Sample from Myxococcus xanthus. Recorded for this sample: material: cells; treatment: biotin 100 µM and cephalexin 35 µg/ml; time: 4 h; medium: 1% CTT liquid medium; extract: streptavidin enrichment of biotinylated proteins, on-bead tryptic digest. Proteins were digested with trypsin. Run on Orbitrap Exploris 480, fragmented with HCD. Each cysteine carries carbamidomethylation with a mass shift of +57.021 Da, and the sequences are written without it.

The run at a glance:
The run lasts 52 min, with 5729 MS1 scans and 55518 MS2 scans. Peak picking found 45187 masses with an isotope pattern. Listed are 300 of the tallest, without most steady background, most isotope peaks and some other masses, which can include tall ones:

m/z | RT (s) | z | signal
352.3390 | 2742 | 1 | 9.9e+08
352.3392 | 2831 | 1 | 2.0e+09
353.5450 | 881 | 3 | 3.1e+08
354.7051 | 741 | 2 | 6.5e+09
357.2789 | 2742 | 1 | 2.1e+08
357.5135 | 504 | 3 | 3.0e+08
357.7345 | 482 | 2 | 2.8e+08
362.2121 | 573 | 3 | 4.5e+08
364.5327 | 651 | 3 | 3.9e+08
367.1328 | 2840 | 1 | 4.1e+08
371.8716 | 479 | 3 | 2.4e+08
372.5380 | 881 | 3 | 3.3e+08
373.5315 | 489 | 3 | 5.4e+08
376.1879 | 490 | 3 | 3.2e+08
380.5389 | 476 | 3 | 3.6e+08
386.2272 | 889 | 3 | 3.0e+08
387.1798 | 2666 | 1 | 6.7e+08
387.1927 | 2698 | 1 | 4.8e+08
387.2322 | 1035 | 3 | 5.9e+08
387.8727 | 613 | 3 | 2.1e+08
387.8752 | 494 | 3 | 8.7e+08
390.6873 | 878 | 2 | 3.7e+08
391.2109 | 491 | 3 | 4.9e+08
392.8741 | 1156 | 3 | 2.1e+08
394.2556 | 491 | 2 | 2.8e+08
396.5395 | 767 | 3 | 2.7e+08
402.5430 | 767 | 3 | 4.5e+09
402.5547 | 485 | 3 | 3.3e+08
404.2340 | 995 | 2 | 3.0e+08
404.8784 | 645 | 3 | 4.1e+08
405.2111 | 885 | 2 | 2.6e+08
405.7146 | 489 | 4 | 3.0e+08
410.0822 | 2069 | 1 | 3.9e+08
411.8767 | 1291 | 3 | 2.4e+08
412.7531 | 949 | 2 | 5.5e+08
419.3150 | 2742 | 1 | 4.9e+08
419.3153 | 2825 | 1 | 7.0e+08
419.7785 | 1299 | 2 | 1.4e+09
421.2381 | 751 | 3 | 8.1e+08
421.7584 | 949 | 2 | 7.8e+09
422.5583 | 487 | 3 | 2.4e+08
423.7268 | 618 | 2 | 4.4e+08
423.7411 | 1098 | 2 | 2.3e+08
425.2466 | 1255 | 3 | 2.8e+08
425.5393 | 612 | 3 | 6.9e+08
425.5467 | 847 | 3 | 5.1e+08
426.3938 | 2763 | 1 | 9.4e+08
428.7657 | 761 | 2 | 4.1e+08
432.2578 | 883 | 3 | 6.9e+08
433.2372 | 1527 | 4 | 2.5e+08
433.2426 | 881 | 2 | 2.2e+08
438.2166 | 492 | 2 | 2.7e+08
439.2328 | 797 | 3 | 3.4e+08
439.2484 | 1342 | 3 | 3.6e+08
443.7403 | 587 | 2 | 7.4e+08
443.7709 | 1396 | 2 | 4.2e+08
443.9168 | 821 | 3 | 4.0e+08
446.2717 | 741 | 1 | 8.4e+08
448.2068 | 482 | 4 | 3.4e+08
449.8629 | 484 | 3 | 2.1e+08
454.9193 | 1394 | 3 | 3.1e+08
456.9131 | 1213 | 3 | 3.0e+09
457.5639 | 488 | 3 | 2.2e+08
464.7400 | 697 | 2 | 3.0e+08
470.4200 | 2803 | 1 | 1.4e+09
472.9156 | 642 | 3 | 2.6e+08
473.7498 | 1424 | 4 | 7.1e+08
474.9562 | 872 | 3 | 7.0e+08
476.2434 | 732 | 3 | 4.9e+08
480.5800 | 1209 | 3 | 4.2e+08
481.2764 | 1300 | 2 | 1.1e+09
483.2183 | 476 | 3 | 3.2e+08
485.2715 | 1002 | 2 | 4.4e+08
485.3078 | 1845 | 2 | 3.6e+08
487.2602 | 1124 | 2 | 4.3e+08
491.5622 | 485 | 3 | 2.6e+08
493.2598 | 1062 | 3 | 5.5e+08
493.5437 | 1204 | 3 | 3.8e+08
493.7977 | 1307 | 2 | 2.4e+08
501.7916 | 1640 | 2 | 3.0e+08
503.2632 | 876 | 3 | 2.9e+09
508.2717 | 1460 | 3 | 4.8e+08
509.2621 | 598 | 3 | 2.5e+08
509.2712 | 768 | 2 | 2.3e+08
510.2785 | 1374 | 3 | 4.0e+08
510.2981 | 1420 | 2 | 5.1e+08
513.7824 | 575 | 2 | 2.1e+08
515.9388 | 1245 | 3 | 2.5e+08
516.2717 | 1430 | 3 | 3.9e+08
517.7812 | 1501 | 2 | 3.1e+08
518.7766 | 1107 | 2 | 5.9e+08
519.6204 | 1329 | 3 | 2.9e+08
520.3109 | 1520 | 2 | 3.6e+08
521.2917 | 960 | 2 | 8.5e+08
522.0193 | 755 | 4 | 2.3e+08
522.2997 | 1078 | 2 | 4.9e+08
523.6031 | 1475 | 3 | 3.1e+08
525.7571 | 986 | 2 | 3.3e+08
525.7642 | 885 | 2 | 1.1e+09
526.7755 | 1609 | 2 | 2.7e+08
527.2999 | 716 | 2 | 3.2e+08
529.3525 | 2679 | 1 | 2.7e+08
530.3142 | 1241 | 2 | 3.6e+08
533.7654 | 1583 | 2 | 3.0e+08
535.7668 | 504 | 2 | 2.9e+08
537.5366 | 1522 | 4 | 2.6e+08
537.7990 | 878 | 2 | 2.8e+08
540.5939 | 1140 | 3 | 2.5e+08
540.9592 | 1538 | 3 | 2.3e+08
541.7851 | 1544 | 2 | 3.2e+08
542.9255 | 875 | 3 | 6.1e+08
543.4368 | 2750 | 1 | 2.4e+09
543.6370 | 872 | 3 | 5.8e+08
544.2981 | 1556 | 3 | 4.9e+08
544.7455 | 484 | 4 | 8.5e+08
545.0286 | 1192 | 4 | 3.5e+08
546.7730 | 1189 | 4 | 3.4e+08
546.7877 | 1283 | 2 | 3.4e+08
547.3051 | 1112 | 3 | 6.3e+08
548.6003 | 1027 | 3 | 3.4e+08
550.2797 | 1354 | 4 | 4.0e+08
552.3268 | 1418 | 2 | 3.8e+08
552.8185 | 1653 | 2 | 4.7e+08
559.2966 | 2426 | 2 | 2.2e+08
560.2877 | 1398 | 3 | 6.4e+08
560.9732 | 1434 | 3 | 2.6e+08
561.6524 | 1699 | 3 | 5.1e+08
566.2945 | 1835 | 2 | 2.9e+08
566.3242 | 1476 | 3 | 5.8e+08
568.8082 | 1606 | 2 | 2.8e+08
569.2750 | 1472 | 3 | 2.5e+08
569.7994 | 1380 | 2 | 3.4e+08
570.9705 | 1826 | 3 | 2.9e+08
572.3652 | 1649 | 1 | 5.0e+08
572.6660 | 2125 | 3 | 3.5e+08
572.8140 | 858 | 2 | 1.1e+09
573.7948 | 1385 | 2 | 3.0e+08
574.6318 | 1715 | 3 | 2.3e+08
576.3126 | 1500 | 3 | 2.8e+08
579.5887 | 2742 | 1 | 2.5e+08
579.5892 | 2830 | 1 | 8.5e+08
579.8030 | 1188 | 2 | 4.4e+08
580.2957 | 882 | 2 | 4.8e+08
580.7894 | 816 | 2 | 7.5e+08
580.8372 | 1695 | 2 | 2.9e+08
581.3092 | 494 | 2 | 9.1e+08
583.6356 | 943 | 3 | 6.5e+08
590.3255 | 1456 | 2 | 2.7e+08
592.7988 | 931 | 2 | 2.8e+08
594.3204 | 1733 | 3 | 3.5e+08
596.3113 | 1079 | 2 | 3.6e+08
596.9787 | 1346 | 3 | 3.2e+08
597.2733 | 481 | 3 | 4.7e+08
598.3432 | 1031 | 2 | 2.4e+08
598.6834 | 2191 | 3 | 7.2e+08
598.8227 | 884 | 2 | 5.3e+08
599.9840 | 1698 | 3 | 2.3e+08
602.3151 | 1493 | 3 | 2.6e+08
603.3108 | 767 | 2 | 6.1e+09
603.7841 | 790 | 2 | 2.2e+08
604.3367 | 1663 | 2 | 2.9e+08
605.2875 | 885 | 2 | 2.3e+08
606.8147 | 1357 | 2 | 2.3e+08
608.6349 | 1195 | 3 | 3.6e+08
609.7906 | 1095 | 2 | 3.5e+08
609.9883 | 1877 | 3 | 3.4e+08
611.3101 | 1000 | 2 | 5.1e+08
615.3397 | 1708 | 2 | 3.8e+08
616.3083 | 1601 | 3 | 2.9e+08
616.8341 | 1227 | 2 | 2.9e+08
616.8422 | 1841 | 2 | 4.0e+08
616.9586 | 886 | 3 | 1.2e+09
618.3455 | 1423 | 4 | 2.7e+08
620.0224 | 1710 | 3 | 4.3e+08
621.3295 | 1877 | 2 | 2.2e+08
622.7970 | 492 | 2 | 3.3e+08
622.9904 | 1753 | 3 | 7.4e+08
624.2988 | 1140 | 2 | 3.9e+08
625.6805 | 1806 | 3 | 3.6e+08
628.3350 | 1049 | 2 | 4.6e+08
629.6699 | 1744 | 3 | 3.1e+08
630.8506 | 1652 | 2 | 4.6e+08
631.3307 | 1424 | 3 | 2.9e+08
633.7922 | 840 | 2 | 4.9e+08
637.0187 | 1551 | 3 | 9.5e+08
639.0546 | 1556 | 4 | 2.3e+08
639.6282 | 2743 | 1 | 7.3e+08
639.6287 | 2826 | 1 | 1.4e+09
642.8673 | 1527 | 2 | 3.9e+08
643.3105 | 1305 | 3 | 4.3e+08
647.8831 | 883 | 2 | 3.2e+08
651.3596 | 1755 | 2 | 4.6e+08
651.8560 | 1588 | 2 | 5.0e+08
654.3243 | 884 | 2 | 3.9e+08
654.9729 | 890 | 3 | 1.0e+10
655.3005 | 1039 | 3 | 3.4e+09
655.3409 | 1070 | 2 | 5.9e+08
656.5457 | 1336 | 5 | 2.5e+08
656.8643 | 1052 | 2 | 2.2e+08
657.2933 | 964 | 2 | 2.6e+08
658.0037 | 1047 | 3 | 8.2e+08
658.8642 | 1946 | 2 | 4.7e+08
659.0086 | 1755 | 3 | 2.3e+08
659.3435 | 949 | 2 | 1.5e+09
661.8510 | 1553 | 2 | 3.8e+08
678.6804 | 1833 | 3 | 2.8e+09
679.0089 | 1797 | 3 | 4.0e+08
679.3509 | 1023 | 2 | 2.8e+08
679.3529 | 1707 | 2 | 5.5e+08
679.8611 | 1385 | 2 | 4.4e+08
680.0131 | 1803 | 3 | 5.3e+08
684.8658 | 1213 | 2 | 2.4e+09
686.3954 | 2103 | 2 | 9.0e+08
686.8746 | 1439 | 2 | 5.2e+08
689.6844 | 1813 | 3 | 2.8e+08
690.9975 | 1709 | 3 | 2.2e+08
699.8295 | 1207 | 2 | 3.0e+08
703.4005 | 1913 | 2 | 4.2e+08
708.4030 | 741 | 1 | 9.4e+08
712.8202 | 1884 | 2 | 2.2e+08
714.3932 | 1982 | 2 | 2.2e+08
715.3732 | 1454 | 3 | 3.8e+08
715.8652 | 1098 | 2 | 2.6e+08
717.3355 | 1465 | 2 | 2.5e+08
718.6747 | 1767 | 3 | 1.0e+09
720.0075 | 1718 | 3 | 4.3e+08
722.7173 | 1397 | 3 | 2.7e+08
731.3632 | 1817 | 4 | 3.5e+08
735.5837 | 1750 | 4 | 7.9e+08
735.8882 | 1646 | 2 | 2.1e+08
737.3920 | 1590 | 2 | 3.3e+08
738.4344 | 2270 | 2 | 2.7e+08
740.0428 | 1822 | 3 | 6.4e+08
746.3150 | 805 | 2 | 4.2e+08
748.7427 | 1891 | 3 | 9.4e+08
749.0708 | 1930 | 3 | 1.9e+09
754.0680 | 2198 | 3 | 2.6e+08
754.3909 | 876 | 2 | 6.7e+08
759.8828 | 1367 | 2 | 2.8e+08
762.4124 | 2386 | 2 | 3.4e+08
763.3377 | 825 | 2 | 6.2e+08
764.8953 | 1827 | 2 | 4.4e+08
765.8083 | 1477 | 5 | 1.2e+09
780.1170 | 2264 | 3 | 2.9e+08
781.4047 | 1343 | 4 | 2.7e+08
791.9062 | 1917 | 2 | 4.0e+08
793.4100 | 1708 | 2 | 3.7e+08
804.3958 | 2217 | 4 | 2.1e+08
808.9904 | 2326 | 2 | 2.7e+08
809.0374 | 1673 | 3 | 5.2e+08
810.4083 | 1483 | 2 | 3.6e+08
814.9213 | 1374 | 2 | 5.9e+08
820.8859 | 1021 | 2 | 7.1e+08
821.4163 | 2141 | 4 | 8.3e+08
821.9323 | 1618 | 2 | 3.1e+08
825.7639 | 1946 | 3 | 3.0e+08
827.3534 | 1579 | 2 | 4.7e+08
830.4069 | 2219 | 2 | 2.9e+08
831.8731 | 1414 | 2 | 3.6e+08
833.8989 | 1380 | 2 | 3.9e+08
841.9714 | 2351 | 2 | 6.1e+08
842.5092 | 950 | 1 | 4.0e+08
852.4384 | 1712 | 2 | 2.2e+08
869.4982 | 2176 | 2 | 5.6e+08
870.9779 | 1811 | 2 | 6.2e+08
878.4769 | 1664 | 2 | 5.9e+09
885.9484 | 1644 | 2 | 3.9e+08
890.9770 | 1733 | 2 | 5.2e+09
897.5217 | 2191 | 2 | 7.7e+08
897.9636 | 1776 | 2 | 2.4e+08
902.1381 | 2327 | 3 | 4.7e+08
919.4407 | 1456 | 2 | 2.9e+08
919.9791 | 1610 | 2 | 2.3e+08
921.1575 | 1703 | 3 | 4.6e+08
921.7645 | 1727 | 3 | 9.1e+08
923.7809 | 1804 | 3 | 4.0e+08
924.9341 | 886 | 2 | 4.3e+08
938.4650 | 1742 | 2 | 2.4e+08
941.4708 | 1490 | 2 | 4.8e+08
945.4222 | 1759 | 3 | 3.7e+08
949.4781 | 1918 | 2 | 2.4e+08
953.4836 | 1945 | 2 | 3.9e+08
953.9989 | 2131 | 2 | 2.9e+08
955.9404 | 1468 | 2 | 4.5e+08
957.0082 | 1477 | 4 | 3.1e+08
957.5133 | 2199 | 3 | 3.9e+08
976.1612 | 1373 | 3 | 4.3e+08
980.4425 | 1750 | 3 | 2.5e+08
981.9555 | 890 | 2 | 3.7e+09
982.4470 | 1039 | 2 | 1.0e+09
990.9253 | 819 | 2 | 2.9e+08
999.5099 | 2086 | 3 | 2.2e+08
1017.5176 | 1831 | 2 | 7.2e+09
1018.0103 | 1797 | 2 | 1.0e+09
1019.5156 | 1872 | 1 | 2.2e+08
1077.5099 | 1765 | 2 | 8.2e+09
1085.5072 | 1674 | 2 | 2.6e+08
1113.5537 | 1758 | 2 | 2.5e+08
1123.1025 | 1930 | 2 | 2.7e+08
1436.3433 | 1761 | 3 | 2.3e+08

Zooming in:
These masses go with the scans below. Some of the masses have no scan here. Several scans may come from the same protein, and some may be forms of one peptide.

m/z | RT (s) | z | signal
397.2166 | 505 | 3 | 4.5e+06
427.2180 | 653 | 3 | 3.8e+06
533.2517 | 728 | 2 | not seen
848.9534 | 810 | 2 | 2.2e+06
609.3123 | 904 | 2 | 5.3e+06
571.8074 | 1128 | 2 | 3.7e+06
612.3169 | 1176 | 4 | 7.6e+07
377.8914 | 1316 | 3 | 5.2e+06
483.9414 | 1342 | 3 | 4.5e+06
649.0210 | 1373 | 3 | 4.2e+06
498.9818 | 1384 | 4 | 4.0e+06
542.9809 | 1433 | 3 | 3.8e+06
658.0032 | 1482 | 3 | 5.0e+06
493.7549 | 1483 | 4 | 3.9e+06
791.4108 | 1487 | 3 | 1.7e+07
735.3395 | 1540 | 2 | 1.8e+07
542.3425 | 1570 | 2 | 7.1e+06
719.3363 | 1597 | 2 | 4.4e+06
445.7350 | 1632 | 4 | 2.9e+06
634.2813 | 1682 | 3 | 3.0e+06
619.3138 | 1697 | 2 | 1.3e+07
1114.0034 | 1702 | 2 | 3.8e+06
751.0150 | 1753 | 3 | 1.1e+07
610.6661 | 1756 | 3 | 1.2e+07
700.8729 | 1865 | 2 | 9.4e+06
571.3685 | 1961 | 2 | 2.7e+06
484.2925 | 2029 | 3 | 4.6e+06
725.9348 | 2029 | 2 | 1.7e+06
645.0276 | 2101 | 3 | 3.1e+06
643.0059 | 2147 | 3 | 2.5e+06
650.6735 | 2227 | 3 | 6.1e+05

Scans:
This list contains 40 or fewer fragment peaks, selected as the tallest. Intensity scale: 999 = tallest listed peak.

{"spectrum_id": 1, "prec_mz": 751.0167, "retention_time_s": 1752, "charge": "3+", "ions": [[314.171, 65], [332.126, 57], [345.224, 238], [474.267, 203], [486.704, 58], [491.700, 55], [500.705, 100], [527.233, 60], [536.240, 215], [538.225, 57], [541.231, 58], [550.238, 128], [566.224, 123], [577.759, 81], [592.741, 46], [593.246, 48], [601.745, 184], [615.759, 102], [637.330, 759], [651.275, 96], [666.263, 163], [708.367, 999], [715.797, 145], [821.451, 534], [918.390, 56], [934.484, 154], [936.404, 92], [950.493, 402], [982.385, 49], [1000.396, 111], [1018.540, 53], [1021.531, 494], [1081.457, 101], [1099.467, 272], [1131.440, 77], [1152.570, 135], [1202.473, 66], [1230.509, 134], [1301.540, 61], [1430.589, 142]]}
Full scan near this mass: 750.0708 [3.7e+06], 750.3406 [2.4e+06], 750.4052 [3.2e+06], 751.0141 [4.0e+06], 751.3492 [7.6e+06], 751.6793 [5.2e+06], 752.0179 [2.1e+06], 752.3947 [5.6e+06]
Best hit: VPDSHTPDSYMAELAYEGLR, almost certain, 99%
What each peak is: int. AEL at 314.171, int. MAE at 332.126, y3 at 345.224, y4 at 474.267, int. PDSHT at 538.225, b10-H2O^2 at 541.231, b10^2 at 550.238, b11^2 at 615.759, y5 at 637.330, b12^2 at 651.275, y6 at 708.367, b13^2 at 715.797, y7 at 821.451, b9-H2O at 918.390, b9 at 936.404, y8 at 950.493, y9 at 1021.531, b10-H2O at 1081.457, b10 at 1099.467, y10 at 1152.570, b11 at 1230.509, b12 at 1301.540, b13 at 1430.589

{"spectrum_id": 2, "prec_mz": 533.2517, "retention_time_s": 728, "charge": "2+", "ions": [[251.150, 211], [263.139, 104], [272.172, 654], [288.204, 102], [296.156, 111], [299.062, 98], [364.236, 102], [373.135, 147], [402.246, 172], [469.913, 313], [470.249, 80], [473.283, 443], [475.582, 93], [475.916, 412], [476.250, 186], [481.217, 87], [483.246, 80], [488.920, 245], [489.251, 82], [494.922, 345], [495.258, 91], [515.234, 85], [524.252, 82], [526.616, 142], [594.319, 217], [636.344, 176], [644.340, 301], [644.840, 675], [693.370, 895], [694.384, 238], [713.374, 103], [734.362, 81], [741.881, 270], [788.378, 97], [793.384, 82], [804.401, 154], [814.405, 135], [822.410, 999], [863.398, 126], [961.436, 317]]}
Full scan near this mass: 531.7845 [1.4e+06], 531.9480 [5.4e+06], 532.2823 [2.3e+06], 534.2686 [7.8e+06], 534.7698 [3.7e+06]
Best hit: NEEGYANLR, almost certain, 99%
What each peak is: y2 at 288.204, b3 at 373.135, y3 at 402.246, y4 at 473.283, p-H2O^2 at 524.252, y5 at 636.344, y6 at 693.370, y7-H2O at 804.401, y7 at 822.410

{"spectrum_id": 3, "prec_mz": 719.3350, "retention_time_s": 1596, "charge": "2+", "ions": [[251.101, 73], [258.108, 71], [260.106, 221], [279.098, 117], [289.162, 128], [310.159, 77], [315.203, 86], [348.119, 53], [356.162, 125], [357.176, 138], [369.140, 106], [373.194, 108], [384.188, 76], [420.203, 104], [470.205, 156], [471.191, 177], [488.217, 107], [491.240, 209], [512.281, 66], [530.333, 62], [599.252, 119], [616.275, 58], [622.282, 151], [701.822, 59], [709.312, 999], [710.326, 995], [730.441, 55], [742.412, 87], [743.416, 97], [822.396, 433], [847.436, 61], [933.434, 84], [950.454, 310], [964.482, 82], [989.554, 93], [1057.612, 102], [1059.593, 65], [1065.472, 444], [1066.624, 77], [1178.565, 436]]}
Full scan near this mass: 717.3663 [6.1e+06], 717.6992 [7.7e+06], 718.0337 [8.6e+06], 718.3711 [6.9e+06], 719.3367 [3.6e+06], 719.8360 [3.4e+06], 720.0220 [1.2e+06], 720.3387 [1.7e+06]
Best hit: QMLDQISMAMGGR, almost certain, 99%
What each peak is: b2 at 260.106, y3 at 289.162, b3-NH3 at 356.162, int. LDQ at 357.176, b3 at 373.194, y4 at 420.203, b4-H2O at 470.205, b4-NH3 at 471.191, b4 at 488.217, y5 at 491.240, b5-NH3 at 599.252, b5 at 616.275, y6 at 622.282, y7 at 709.312, p-H2O^2 at 710.326, y8 at 822.396, y9-NH3 at 933.434, y9 at 950.454, y10 at 1065.472, y11 at 1178.565

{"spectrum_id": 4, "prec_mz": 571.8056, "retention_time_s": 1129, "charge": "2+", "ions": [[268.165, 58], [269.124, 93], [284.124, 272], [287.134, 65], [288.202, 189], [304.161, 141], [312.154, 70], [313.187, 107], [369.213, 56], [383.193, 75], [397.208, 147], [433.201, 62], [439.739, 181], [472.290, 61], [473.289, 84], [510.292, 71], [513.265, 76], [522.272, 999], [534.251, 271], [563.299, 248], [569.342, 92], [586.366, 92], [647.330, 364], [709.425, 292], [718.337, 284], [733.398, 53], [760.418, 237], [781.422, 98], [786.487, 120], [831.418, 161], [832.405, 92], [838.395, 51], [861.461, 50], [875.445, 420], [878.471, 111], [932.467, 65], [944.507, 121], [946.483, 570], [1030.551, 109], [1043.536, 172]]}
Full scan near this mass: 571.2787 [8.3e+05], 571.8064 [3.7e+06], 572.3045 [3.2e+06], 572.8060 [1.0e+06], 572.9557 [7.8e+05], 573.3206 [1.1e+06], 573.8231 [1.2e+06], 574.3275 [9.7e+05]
Best hit: VPADLLTEER, almost certain, 99%
What each peak is: b3 at 268.165, int. PAD at 284.124, y2-NH3 at 287.134, y2 at 304.161, b4 at 383.193, int. PADL at 397.208, y3 at 433.201, int. PADLL at 510.292, y9-H2O^2 at 513.265, y9^2 at 522.272, y4 at 534.251, y5 at 647.330, y6 at 760.418, y7 at 875.445, y8 at 946.483, y9 at 1043.536
Probable second peptide in the scan: QALLADEDLR, 2+, precursor 572.30. Ions: y2 at 288.202, b3 at 313.187, y6 at 718.337, y7 at 831.418, y8 at 944.507

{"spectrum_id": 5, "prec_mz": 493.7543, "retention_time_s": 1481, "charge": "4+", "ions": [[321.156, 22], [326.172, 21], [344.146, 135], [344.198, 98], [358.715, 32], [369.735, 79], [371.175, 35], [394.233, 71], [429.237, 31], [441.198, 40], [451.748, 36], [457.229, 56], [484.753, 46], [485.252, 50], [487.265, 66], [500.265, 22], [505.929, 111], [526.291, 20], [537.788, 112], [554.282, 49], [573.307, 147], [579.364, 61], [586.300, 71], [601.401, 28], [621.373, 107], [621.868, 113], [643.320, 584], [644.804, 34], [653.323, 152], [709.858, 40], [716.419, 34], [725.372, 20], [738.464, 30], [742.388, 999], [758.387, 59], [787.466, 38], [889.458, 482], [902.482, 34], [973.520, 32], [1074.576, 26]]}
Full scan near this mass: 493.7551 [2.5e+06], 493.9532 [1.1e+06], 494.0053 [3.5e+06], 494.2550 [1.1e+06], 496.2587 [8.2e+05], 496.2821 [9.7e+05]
Best hit: DLDIPLCATADAHYIKR, almost certain, 99%
What each peak is: int. DIP at 326.172, b3 at 344.146, y5^2 at 358.715, int. PLC at 371.175, y6^2 at 394.233, a4 at 429.237, y7^2 at 451.748, b4 at 457.229, int. AHYI at 485.252, y8^2 at 487.265, y13^3 at 505.929, a5 at 526.291, y9^2 at 537.788, b5 at 554.282, y10^2 at 573.307, y4 at 579.364, y11-NH3^2 at 644.804, y11^2 at 653.323, y12^2 at 709.858, y5 at 716.419, y13^2 at 758.387, y6 at 787.466, y7 at 902.482, y8 at 973.520, y9 at 1074.576

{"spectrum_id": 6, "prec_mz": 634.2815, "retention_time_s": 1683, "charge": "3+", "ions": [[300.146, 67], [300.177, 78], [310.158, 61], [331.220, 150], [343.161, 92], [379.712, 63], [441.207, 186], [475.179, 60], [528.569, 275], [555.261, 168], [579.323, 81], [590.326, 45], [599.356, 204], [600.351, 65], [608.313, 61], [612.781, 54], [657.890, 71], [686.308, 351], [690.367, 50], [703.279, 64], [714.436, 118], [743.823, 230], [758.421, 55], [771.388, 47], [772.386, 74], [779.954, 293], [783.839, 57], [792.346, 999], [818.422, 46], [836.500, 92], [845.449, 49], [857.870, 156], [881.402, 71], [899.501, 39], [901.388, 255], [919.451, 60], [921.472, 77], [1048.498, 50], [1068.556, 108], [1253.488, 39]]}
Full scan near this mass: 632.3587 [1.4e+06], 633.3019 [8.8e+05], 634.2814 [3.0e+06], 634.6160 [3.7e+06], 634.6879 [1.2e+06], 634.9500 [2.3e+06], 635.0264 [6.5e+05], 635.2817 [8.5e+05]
Best hit: VSMPDFDIDFCQDRR, almost certain, 99%
What each peak is: y2 at 331.220, y6^2 at 441.207, y12^3 at 528.569, y8^2 at 555.261, y9^2 at 612.781, y10^2 at 686.308, y11^2 at 743.823, y12-NH3^2 at 783.839, y12^2 at 792.346, y13^2 at 857.870, y6 at 881.402, y14^2 at 901.388

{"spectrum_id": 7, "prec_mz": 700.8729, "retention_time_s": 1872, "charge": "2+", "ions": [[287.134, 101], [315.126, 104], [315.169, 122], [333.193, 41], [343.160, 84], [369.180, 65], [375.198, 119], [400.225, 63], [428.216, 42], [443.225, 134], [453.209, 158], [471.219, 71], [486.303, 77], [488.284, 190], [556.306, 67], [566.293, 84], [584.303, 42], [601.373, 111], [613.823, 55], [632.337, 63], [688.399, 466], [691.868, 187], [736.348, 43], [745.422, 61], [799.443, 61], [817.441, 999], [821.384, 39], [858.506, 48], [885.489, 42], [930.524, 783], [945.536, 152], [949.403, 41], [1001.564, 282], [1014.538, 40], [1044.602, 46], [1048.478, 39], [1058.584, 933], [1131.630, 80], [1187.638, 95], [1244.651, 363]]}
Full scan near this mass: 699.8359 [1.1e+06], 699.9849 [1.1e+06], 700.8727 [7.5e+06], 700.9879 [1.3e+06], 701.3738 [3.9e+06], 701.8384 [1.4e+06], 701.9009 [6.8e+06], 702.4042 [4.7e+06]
Best hit: GVGEGAIESILEAR, almost certain, 99%
What each peak is: b4 at 343.160, y3 at 375.198, y7-H2O^2 at 400.225, a6 at 443.225, b6-H2O at 453.209, b6 at 471.219, y4 at 488.284, a7 at 556.306, b7-H2O at 566.293, b7 at 584.303, y5 at 601.373, y12-H2O^2 at 613.823, y6 at 688.399, p-H2O^2 at 691.868, y7-H2O at 799.443, y7 at 817.441, y8 at 930.524, y9 at 1001.564, y10 at 1058.584, y11 at 1187.638, y12 at 1244.651

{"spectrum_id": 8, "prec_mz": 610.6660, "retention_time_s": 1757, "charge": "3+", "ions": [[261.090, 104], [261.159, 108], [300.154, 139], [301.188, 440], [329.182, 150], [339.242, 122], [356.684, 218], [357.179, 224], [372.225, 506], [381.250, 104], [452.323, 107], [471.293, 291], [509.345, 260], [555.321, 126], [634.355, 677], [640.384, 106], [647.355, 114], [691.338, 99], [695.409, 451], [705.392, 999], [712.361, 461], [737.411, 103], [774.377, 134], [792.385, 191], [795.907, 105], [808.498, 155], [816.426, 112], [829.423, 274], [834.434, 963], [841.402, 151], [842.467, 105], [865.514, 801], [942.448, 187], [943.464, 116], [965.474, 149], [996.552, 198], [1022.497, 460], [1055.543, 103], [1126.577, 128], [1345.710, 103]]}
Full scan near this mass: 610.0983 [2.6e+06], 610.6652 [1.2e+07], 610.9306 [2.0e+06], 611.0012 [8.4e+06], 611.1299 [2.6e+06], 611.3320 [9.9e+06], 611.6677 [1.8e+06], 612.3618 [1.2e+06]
Best hit: DAGIKPILGMEAYVAGPK, almost certain, 99%
What each peak is: int. ME at 261.090, y3 at 301.188, a4 at 329.182, int. IKP at 339.242, b4 at 357.179, y4 at 372.225, int. PILG at 381.250, int. IKPI at 452.323, y5 at 471.293, y6 at 634.355, b7 at 695.409, y7 at 705.392, y14^2 at 737.411, b8 at 808.498, y8-H2O at 816.426, y8 at 834.434, b9 at 865.514, y9 at 965.474, b10 at 996.552, y10 at 1022.497, y13 at 1345.710

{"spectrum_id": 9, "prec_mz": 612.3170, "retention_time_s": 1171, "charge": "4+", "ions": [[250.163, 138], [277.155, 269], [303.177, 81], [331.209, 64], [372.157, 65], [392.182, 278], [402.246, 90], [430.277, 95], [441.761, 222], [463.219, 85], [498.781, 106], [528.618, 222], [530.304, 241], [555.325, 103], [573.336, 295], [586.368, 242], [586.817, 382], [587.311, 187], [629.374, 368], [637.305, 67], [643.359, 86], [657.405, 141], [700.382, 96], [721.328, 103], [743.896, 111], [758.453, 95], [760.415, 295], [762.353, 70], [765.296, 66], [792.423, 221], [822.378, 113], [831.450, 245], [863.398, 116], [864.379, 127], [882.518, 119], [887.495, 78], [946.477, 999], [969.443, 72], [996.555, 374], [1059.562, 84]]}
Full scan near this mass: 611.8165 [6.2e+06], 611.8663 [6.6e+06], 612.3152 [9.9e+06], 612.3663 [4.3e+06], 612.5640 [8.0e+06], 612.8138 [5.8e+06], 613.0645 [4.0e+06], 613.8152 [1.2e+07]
Best hit: LKEMMETPSNIGEVEGKPVTTR, highly likely, 90%
What each peak is: y15^3 at 528.618, y5-H2O at 555.325, y5 at 573.336, y11^2 at 586.817, y12^2 at 643.359, y13^2 at 700.382, y14^2 at 743.896, y7 at 758.453, b6 at 762.353, y15^2 at 792.423, b7 at 863.398, y8 at 887.495
Probable second peptide in the scan: YLDAMVQVQR, 2+, precursor 611.82. Ions: b2 at 277.155, y2 at 303.177, b3 at 392.182, y3 at 402.246, b4 at 463.219, y4 at 530.304, y5 at 629.374, y6 at 760.415, y7 at 831.450, y8 at 946.477, y9 at 1059.562

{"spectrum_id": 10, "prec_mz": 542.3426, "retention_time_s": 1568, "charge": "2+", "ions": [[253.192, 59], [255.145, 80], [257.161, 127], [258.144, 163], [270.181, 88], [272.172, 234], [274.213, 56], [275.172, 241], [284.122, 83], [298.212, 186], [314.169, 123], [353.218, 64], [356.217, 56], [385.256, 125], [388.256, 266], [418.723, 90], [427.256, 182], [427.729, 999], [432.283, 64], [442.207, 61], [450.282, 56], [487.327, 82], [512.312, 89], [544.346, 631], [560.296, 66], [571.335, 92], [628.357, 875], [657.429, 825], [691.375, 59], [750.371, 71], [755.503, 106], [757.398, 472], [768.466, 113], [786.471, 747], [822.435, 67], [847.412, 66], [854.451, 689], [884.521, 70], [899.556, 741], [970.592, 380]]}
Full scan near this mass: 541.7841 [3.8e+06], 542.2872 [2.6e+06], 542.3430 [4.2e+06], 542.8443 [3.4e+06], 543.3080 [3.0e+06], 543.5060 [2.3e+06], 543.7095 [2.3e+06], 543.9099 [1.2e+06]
Best hit: LALEIGVIQK, almost certain, 99%
What each peak is: y2-H2O at 257.161, y2-NH3 at 258.144, int. IGV at 270.181, y2 at 275.172, b3 at 298.212, int. ALE at 314.169, int. LEI at 356.217, y3 at 388.256, b4 at 427.256, y8^2 at 450.282, y4 at 487.327, y5 at 544.346, y6 at 657.429, y7-H2O at 768.466, y7 at 786.471, y8 at 899.556, y9 at 970.592
Probable second peptide in the scan: DLPEGWIPR, 2+, precursor 541.78. Ions: y2 at 272.172, y3 at 385.256, y4 at 571.335, y5 at 628.357, y6 at 757.398, y7 at 854.451

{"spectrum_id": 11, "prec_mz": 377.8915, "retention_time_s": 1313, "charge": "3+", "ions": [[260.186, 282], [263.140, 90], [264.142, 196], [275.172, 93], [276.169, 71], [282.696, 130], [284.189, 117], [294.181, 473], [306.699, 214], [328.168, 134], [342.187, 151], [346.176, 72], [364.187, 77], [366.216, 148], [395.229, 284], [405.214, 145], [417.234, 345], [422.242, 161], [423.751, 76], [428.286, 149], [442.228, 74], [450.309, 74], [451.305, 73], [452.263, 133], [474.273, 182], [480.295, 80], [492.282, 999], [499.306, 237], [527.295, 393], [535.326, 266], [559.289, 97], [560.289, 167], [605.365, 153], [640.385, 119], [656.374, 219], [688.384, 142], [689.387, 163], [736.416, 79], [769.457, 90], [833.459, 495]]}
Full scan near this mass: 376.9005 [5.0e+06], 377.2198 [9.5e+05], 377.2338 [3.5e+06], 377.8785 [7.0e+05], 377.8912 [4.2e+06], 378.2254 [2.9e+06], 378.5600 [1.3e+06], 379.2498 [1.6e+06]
Best hit: LGKPMLPTFK, almost certain, 99%
What each peak is: y2-H2O at 276.169, y2 at 294.181, int. PTF-H2O at 328.168, int. PML at 342.187, int. PTF at 346.176, y3 at 395.229, y7^2 at 417.234, y4-H2O at 474.273, y4 at 492.282, y5 at 605.365, b6 at 640.385, y7 at 833.459

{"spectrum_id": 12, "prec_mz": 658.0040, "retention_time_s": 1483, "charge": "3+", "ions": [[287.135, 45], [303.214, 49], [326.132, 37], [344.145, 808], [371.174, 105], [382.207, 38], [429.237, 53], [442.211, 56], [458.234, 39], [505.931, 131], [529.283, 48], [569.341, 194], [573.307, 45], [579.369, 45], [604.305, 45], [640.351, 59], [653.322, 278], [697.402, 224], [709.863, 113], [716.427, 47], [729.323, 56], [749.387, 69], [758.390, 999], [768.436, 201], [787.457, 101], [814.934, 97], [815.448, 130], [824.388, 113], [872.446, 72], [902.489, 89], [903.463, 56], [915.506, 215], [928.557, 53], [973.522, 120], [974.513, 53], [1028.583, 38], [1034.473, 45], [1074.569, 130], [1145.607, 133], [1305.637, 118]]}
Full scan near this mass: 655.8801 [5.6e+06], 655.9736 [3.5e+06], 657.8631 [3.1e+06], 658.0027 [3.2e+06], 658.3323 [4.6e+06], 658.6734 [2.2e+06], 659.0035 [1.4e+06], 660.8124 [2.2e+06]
Same neutral mass as scan 5, in a different charge state and at about the same time. The peaks in common include that scan's y6, y7, y8, y9, y10^2, y11^2, y12^2 and y13^2.
Best hit: DLDIPLCATADAHYIKR, almost certain, 99%
What each peak is: y2 at 303.214, b3-H2O at 326.132, b3 at 344.145, int. PLC at 371.174, int. PLCA at 442.211, y10^2 at 573.307, y11^2 at 653.322, y12^2 at 709.863, y5 at 716.427, y13-H2O^2 at 749.387, y13^2 at 758.390, y6 at 787.457, y14^2 at 814.934, y15^2 at 872.446, y7 at 902.489, y8 at 973.522, y9 at 1074.569, y10 at 1145.607, y11 at 1305.637

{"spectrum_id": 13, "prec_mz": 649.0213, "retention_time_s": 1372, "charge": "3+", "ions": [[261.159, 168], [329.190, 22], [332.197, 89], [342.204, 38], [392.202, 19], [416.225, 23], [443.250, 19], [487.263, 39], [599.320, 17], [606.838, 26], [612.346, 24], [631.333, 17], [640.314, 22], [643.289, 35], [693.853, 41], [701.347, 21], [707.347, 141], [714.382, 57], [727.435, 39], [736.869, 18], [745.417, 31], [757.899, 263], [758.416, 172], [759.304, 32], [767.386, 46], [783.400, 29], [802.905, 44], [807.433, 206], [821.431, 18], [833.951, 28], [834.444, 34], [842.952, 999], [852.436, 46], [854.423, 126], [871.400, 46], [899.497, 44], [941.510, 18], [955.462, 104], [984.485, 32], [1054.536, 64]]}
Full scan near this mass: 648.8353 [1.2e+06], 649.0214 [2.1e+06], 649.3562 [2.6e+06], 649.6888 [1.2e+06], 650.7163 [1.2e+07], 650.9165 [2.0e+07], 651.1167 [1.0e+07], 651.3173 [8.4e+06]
Best hit: FIAVSNTPVRDEQLSLR, highly likely, 90%
What each peak is: b2 at 261.159, b3 at 332.197, y10^2 at 606.838, y12^2 at 714.382, y6 at 745.417, y13^2 at 757.899, y14^2 at 807.433, y15-H2O^2 at 833.951, y15-NH3^2 at 834.444, y15^2 at 842.952, y16^2 at 899.497

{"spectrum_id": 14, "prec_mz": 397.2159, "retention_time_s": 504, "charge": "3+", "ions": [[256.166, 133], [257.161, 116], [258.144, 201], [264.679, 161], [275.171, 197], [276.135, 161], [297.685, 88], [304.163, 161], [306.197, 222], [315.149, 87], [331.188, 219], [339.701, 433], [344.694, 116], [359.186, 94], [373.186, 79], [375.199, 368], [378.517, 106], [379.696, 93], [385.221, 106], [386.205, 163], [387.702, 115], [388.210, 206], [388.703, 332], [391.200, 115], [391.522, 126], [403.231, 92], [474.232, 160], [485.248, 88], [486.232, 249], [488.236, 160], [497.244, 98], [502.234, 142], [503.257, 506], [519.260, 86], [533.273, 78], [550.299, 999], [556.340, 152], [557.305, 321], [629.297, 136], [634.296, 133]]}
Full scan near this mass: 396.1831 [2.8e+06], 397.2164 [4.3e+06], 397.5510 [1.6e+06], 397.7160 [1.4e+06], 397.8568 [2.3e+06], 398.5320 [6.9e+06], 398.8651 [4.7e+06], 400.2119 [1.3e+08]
Best hit: KKAEVMQAER, highly likely, 90%
What each peak is: y2 at 304.163, y3 at 375.199, y4-H2O at 485.248, y4-NH3 at 486.232, y4 at 503.257, b5 at 556.340, y5 at 634.296

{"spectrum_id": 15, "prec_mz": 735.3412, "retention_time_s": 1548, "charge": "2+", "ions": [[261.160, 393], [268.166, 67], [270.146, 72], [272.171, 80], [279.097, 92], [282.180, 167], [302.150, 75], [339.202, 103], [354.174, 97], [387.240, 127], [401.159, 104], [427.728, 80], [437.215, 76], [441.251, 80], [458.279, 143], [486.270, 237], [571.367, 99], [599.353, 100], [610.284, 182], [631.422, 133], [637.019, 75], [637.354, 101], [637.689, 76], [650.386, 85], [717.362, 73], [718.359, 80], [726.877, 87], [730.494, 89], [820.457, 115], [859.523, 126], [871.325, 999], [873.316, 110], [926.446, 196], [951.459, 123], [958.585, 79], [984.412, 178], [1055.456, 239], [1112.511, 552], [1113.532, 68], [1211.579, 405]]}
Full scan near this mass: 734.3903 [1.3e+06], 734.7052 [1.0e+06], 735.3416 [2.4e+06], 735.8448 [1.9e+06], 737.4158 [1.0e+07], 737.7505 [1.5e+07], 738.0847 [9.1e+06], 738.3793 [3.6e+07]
Best hit: FGPIAIPEEDGGMH, highly likely, 90%
What each peak is: int. GPI at 268.166, int. PIA at 282.180, b3 at 302.150, int. GPIA at 339.202, y4 at 401.159, a5 at 458.279, b5 at 486.270, b6 at 599.353, y8 at 871.325, y9 at 984.412, y10 at 1055.456

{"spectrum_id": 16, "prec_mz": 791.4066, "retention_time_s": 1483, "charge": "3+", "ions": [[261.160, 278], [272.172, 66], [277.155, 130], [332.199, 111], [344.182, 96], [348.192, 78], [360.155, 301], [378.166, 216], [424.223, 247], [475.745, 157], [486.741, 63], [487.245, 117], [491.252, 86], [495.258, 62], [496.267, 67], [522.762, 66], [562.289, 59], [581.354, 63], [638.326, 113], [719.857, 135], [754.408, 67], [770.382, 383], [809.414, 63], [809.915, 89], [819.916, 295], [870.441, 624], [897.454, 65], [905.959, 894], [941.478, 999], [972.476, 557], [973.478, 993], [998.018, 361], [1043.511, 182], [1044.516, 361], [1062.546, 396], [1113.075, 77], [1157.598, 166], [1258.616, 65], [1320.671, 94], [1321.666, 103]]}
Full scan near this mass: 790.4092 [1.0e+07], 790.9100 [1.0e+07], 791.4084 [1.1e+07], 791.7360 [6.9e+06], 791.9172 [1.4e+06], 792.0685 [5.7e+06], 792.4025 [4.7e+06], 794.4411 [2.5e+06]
Best hit: FTELAATVTYPIDREQYQAR, highly likely, 90%
What each peak is: int. TEL at 344.182, b3-H2O at 360.155, b3 at 378.166, y7^2 at 475.745, b4 at 491.252, b5 at 562.289, y10^2 at 638.326, y11^2 at 719.857, y12^2 at 770.382, y13^2 at 819.916, y14^2 at 870.441, y15-NH3^2 at 897.454, y15^2 at 905.959, y16^2 at 941.478, y17^2 at 998.018, y18^2 at 1062.546, y19^2 at 1113.075, y10-NH3 at 1258.616

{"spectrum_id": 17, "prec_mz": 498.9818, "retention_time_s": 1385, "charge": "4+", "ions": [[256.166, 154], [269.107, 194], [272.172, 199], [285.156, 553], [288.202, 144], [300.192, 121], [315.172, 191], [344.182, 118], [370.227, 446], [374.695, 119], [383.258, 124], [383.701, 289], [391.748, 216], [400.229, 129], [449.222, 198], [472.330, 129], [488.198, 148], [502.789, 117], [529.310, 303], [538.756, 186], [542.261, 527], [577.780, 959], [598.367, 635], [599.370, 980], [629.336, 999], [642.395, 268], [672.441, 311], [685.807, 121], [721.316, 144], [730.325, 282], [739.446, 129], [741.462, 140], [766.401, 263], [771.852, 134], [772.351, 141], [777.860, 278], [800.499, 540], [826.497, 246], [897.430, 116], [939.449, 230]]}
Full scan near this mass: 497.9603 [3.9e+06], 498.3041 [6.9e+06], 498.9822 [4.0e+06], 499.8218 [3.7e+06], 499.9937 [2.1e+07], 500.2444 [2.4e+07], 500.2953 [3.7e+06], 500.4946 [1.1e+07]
Best hit: YLSSTAYMHGFYYHPR, highly likely, 90%
What each peak is: y2 at 272.172, y8^2 at 538.756, y10^2 at 685.807, y12^2 at 771.852, y12^2 isotope at 772.351, y7 at 939.449

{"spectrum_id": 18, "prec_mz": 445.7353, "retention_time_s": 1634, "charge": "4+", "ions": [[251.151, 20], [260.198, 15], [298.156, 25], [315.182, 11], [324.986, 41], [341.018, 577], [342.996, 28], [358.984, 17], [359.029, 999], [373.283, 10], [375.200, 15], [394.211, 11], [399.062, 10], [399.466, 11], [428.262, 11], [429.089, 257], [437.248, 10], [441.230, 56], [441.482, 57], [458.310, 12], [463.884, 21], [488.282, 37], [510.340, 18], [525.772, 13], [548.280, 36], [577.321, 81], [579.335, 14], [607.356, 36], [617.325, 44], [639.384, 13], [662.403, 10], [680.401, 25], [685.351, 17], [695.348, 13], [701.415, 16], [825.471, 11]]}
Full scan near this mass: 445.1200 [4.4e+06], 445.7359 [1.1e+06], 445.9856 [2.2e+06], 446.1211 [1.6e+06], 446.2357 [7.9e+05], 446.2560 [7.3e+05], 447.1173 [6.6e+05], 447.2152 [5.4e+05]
Best hit: QGPKPGFENWEHLLK, highly likely, 90%
What each peak is: y2 at 260.198, y3 at 373.283, b4-NH3 at 394.211, y13^4 at 399.466, p-H2O^4 at 441.230, p-NH3^4 at 441.482, y4 at 510.340, y8-H2O^2 at 525.772, b6-NH3 at 548.280, y5 at 639.384, y11^2 at 685.351, b7-NH3 at 695.348, y6 at 825.471

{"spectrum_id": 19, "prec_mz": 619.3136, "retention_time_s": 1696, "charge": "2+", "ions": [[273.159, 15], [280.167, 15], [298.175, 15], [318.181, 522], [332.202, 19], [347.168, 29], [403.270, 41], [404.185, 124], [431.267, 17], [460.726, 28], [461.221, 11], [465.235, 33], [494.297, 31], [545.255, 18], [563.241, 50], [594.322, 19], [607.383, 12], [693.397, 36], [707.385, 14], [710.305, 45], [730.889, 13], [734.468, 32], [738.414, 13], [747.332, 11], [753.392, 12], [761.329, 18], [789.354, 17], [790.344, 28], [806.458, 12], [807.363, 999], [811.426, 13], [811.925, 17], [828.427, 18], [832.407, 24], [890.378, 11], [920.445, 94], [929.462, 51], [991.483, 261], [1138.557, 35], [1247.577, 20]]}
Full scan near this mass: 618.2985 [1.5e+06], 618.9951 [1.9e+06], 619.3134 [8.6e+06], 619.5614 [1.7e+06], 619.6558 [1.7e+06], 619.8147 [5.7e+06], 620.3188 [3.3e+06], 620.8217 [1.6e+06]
Best hit: VFALPFSEGDR, almost certain, 99%
What each peak is: b3 at 318.181, y3 at 347.168, a4 at 403.270, y7^2 at 404.185, b4 at 431.267, y8^2 at 460.726, y5 at 563.241, y6 at 710.305, y7-H2O at 789.354, y7 at 807.363, y8 at 920.445, y9 at 991.483, y10 at 1138.557

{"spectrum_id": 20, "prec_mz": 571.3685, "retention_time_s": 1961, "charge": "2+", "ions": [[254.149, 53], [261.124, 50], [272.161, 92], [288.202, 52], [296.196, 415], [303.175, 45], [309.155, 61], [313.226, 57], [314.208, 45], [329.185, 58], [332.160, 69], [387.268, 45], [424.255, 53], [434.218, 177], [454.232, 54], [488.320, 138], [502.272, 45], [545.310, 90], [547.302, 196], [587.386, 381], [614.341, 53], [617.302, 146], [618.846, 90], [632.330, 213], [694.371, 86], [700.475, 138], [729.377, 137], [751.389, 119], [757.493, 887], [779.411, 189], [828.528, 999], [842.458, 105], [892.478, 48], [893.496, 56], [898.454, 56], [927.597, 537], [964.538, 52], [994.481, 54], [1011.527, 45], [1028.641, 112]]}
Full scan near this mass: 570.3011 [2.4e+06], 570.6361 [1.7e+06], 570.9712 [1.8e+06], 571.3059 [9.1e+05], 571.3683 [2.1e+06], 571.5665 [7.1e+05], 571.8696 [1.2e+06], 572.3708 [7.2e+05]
Best hit: LTVAGIVTVLR, almost certain, 99%
What each peak is: int. TVA-H2O at 254.149, int. TVA at 272.161, y2 at 288.202, b3-H2O at 296.196, b3 at 314.208, y3 at 387.268, b5-H2O at 424.255, y4 at 488.320, y5 at 587.386, y6 at 700.475, y7 at 757.493, y8 at 828.528, y9 at 927.597, y10 at 1028.641
Probable second peptide in the scan: KLGTGLFGGEGFIMQR, 3+, precursor 570.97. Ions: y2 at 303.175, y3 at 434.218, y4 at 547.302, y5 at 694.371, y6 at 751.389, y9 at 994.481

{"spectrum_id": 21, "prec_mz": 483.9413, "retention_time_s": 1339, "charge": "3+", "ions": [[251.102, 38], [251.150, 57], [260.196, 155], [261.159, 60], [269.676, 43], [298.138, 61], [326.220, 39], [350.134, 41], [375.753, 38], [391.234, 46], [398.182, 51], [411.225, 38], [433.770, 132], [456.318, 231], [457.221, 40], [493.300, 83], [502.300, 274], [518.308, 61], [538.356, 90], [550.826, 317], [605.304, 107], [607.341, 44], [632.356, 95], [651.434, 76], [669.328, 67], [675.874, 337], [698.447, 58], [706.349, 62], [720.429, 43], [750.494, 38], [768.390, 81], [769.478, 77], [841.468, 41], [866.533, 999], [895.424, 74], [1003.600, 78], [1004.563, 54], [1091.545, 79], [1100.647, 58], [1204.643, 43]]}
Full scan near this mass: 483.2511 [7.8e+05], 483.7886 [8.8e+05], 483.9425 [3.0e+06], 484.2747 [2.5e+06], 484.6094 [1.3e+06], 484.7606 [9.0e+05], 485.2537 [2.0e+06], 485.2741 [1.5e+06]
Best hit: VSYPHPALEPVLK, almost certain, 99%
What each peak is: int. SY at 251.102, y2 at 260.196, int. YPH at 398.182, int. PALE at 411.225, y8^2 at 433.770, y4 at 456.318, y9-H2O^2 at 493.300, y9^2 at 502.300, y10^2 at 550.826, int. PALEPV at 607.341, y11^2 at 632.356, y12^2 at 675.874, y6 at 698.447, y7 at 769.478, y8 at 866.533, y9 at 1003.600, b10 at 1091.545, y10 at 1100.647

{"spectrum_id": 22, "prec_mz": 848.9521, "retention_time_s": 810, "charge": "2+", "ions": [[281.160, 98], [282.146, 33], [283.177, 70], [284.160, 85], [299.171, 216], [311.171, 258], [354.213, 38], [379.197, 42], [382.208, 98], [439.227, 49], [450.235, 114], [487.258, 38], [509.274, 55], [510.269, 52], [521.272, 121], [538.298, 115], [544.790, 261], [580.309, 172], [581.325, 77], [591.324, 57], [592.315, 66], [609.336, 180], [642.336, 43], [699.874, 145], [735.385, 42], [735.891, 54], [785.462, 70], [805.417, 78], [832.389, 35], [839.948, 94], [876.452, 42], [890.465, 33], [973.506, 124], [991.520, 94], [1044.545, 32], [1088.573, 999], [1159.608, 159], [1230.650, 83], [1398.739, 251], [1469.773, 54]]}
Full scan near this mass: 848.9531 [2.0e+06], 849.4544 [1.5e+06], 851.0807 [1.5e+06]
Best hit: unknown

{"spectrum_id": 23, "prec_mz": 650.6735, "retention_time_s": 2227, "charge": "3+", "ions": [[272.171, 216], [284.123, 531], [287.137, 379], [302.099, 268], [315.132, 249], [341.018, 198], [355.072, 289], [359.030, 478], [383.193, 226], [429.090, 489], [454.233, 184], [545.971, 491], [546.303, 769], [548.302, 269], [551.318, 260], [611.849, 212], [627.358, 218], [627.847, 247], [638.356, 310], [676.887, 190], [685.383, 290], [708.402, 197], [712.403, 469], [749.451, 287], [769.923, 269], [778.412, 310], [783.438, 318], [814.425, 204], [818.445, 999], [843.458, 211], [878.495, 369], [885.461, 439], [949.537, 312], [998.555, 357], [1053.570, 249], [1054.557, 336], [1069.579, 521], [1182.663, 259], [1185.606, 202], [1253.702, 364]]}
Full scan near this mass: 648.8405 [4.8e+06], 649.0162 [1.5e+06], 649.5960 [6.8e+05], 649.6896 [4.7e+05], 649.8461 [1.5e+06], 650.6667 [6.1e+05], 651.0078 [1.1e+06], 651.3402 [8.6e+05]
Best hit: AGGEPDAVALAIAEHYLPR, almost certain, 99%
What each peak is: y2 at 272.171, int. GEP at 284.123, a4 at 287.137, b4 at 315.132, int. PDAV at 383.193, int. PDAVA at 454.233, y11^2 at 627.358, y12^2 at 676.887, y5 at 685.383, y13^2 at 712.403, y14^2 at 769.923, y6 at 814.425, y15^2 at 818.445, y7 at 885.461, y8 at 998.555, y9 at 1069.579, y10 at 1182.663, y11 at 1253.702

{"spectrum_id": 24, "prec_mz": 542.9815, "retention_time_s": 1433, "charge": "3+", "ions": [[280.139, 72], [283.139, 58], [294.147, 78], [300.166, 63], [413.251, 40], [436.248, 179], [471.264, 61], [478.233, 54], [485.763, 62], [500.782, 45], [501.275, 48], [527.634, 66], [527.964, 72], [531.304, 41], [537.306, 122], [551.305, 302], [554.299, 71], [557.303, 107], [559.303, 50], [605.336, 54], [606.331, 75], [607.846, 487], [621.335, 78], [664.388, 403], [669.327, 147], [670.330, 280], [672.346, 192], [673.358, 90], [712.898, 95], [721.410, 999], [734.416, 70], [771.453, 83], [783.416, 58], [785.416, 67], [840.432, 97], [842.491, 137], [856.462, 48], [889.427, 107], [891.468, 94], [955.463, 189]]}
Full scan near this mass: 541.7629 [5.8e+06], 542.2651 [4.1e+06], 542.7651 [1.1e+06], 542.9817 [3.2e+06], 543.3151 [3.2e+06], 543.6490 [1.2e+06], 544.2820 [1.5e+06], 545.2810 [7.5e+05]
Best hit: GKNLLTENIEALRR, highly likely, 90%
What each peak is: b3-NH3 at 283.139, b3 at 300.166, b4 at 413.251, y8^2 at 500.782, p-NH3^3 at 537.306, y9^2 at 551.305, y10^2 at 607.846, y11^2 at 664.388, y12-NH3^2 at 712.898, y12^2 at 721.410

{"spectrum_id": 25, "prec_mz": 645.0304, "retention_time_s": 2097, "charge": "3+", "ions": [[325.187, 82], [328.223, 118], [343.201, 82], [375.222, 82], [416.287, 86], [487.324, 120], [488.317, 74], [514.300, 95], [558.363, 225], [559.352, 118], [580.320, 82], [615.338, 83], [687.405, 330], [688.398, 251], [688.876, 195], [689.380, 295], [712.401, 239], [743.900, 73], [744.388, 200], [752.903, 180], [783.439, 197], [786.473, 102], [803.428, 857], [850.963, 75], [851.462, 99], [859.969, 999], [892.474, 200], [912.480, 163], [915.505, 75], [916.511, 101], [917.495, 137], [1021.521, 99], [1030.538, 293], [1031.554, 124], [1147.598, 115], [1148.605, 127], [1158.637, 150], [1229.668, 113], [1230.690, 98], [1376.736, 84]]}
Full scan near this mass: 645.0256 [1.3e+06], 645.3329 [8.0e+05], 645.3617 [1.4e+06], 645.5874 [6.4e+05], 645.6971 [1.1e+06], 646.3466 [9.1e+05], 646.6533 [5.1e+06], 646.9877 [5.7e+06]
Best hit: TLITQFAKDEVEAAGLVK, highly likely, 90%
What each peak is: b3 at 328.223, y4 at 416.287, y5 at 487.324, y6 at 558.363, y12^2 at 615.338, y7 at 687.405, y13^2 at 688.876, y13^2 isotope at 689.380, y14-H2O^2 at 743.900, y14-NH3^2 at 744.388, y14^2 at 752.903, y8 at 786.473, y15^2 at 803.428, y16-H2O^2 at 850.963, y16-NH3^2 at 851.462, y16^2 at 859.969, y17^2 at 916.511, y10 at 1030.538, b10 at 1147.598, b10 isotope at 1148.605, y11 at 1158.637, y12 at 1229.668, y13 at 1376.736

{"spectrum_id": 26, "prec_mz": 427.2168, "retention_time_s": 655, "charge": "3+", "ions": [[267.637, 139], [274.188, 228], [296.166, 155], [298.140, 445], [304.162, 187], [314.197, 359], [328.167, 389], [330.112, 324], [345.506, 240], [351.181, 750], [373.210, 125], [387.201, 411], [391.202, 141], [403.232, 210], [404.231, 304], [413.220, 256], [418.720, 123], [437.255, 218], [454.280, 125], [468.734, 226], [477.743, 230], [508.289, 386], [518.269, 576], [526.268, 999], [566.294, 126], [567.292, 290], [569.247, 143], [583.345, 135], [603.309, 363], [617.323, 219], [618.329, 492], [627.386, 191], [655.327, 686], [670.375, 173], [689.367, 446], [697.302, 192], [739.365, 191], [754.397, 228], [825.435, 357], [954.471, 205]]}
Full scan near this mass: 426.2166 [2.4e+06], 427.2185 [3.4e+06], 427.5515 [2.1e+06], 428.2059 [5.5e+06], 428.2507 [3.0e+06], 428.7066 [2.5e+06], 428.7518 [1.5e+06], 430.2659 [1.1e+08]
Best hit: DIPEAVHNTQR, almost certain, 99%
What each peak is: int. PEA at 298.140, y5^2 at 328.167, y9^3 at 351.181, y3-NH3 at 387.201, y3 at 404.231, y7^2 at 413.220, y8-H2O^2 at 468.734, y8^2 at 477.743, y4 at 518.269, y9^2 at 526.268, y5 at 655.327, y6 at 754.397, y7 at 825.435, y8 at 954.471

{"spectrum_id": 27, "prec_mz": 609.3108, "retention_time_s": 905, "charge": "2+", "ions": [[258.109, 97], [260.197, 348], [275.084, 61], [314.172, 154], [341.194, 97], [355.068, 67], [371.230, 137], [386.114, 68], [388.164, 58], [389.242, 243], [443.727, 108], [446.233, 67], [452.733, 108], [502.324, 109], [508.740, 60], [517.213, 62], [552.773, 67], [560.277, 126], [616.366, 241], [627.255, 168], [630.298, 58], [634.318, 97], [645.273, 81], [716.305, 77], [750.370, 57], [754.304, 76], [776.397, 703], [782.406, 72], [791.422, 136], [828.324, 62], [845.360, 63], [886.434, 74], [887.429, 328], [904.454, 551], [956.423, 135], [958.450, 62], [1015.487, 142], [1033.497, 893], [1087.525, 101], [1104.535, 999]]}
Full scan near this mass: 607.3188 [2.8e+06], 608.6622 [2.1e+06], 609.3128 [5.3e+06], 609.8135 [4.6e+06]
Best hit: IAEQCNLELK, almost certain, 99%
What each peak is: int. EQ at 258.109, y2 at 260.197, int. CN at 275.084, b3 at 314.172, y3-H2O at 371.230, int. CNL at 388.164, y3 at 389.242, y7-H2O^2 at 443.727, y7^2 at 452.733, y4 at 502.324, y8-NH3^2 at 508.740, y9^2 at 552.773, y5 at 616.366, b6 at 716.305, y6 at 776.397, y7-NH3 at 887.429, y7 at 904.454, y8-H2O at 1015.487, y8 at 1033.497, y9 at 1104.535

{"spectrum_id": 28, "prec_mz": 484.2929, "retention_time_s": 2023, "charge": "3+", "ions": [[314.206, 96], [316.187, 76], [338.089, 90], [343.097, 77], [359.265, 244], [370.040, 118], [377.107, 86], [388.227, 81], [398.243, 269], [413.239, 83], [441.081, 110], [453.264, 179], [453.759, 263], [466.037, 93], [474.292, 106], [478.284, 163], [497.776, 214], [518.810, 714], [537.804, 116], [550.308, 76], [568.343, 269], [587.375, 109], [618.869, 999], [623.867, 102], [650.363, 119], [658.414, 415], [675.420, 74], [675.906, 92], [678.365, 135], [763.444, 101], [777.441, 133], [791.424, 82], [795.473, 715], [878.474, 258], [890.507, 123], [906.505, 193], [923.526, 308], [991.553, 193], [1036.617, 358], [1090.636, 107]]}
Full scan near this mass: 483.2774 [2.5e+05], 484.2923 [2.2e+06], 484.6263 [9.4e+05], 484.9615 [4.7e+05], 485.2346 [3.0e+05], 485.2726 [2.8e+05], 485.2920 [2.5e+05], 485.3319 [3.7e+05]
Best hit: TLTVIQHALDLVK, almost certain, 99%
What each peak is: int. LTV at 314.206, b3 at 316.187, y3 at 359.265, b7-H2O^2 at 388.227, y7^2 at 398.243, int. ALDL at 413.239, y8-H2O^2 at 453.264, y8-NH3^2 at 453.759, y4 at 474.292, p-H2O^3 at 478.284, y9^2 at 518.810, b10-H2O^2 at 537.804, y10^2 at 568.343, y5 at 587.375, y11^2 at 618.869, y6 at 658.414, y7 at 795.473, y8-NH3 at 906.505, y8 at 923.526, y9 at 1036.617

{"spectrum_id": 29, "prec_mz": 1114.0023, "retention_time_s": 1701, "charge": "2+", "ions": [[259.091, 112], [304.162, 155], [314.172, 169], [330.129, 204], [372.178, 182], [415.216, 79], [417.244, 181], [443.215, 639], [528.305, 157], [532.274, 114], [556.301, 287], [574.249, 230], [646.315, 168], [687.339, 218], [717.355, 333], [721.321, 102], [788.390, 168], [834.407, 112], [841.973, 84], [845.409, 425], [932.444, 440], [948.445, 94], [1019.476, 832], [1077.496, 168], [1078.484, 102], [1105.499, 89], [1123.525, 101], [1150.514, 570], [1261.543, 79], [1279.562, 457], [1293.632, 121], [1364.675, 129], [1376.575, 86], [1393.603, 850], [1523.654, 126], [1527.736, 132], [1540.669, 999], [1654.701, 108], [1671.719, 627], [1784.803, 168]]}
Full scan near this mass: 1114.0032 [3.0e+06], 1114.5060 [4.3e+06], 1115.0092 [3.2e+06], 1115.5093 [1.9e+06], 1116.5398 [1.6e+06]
Best hit: IAEELMFNEMSSGAANDIER, almost certain, 99%
What each peak is: int. EE at 259.091, y2 at 304.162, b3 at 314.172, int. AEE at 330.129, int. EEL at 372.178, a4 at 415.216, y3 at 417.244, b4 at 443.215, a5 at 528.305, y4 at 532.274, b5 at 556.301, y5 at 646.315, b6 at 687.339, y6 at 717.355, y7 at 788.390, b7 at 834.407, y8 at 845.409, y9 at 932.444, b8 at 948.445, y10 at 1019.476, b9 at 1077.496, p-NH3^2 at 1105.499, y11 at 1150.514, y12-H2O at 1261.543, y12 at 1279.562, y13-NH3 at 1376.575, y13 at 1393.603, y14-NH3 at 1523.654, y14 at 1540.669, y15-NH3 at 1654.701, y15 at 1671.719, y16 at 1784.803

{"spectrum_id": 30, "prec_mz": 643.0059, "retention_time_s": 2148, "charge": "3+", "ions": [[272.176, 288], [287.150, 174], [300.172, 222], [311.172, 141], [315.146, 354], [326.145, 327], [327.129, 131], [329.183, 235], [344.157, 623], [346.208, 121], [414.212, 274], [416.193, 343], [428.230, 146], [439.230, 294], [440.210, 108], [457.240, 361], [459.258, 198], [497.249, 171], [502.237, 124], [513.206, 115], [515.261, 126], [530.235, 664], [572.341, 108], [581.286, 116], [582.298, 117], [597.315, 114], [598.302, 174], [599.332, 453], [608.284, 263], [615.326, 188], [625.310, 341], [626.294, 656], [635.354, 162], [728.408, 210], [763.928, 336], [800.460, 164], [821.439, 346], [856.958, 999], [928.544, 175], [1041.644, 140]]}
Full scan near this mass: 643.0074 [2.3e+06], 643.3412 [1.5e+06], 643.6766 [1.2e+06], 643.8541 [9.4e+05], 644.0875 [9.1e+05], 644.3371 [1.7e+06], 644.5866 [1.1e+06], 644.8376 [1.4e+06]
Best hit: DVADAGEDIIKEVLGPSAK, almost certain, 99%
What each peak is: y5 at 459.258, y6 at 572.341, y14^2 at 728.408, y15^2 at 763.928, y8 at 800.460, y16^2 at 821.439, y17^2 at 856.958, y9 at 928.544, y10 at 1041.644

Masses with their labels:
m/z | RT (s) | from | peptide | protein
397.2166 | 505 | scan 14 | KKAEVMQAER | dnaE
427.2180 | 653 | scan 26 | DIPEAVHNTQR | dnaE
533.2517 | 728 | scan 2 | NEEGYANLR | dnaE
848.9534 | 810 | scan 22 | unassigned | -
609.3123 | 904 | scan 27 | IAEQCNLELK | dnaE
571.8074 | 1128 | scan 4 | VPADLLTEER | dnaE
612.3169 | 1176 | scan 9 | LKEMMETPSNIGEVEGKPVTTR | dnaE
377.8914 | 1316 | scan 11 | LGKPMLPTFK | dnaE
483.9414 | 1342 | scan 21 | VSYPHPALEPVLK | dnaE
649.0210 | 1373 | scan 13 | FIAVSNTPVRDEQLSLR | glyS
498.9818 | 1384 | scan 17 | YLSSTAYMHGFYYHPR | dnaE
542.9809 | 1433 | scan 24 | GKNLLTENIEALRR | ftsH
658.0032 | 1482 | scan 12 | DLDIPLCATADAHYIKR | dnaE
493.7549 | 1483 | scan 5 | DLDIPLCATADAHYIKR | dnaE
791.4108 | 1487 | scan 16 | FTELAATVTYPIDREQYQAR | dnaE
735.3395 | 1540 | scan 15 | FGPIAIPEEDGGMH | DUF3467 domain-containing protein (A0A7Y4IHI5)
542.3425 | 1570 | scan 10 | LALEIGVIQK | dnaE
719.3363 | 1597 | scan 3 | QMLDQISMAMGGR | ftsH
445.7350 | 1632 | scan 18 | QGPKPGFENWEHLLK | dnaE
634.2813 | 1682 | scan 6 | VSMPDFDIDFCQDRR | dnaE
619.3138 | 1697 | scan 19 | VFALPFSEGDR | dnaE
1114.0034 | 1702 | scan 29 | IAEELMFNEMSSGAANDIER | ftsH
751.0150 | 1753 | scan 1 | VPDSHTPDSYMAELAYEGLR | dnaE
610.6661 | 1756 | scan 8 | DAGIKPILGMEAYVAGPK | dnaE
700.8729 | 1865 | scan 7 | GVGEGAIESILEAR | dnaE
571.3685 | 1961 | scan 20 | LTVAGIVTVLR | dnaE
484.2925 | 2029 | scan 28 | TLTVIQHALDLVK | dnaE
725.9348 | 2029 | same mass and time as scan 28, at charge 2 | TLTVIQHALDLVK | dnaE
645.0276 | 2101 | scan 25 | TLITQFAKDEVEAAGLVK | dnaE
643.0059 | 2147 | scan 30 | DVADAGEDIIKEVLGPSAK | glyS
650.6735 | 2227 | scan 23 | AGGEPDAVALAIAEHYLPR | glyS

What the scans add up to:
- Scans 1, 2, 4, 5, 6, 7, 8, 9, 10, 11, 12, 14, 16, 17, 18, 19, 20, 21, 25, 26, 27 and 28: 21 peptides of DNA polymerase III subunit alpha (dnaE, Q1D042). These scans cover residues 56-73, 92-116, 193-209, 254-304, 307-336, 399-413, 450-460, 483-504, 548-565, 573-585, 669-681, 718-727, 842-855, 998-1008, 1054-1068 and 1116-1125 of its 1185 residues.
- Scans 3, 24 and 29: 3 peptides of ATP-dependent zinc metalloprotease FtsH (ftsH, Q1D491). These scans cover residues 464-496 and 561-574 of its 638 residues.
- Scans 13, 23 and 30: 3 peptides of Glycine--tRNA ligase beta subunit (glyS, Q1D7R9). These scans cover residues 59-77, 299-315 and 419-437 of its 703 residues.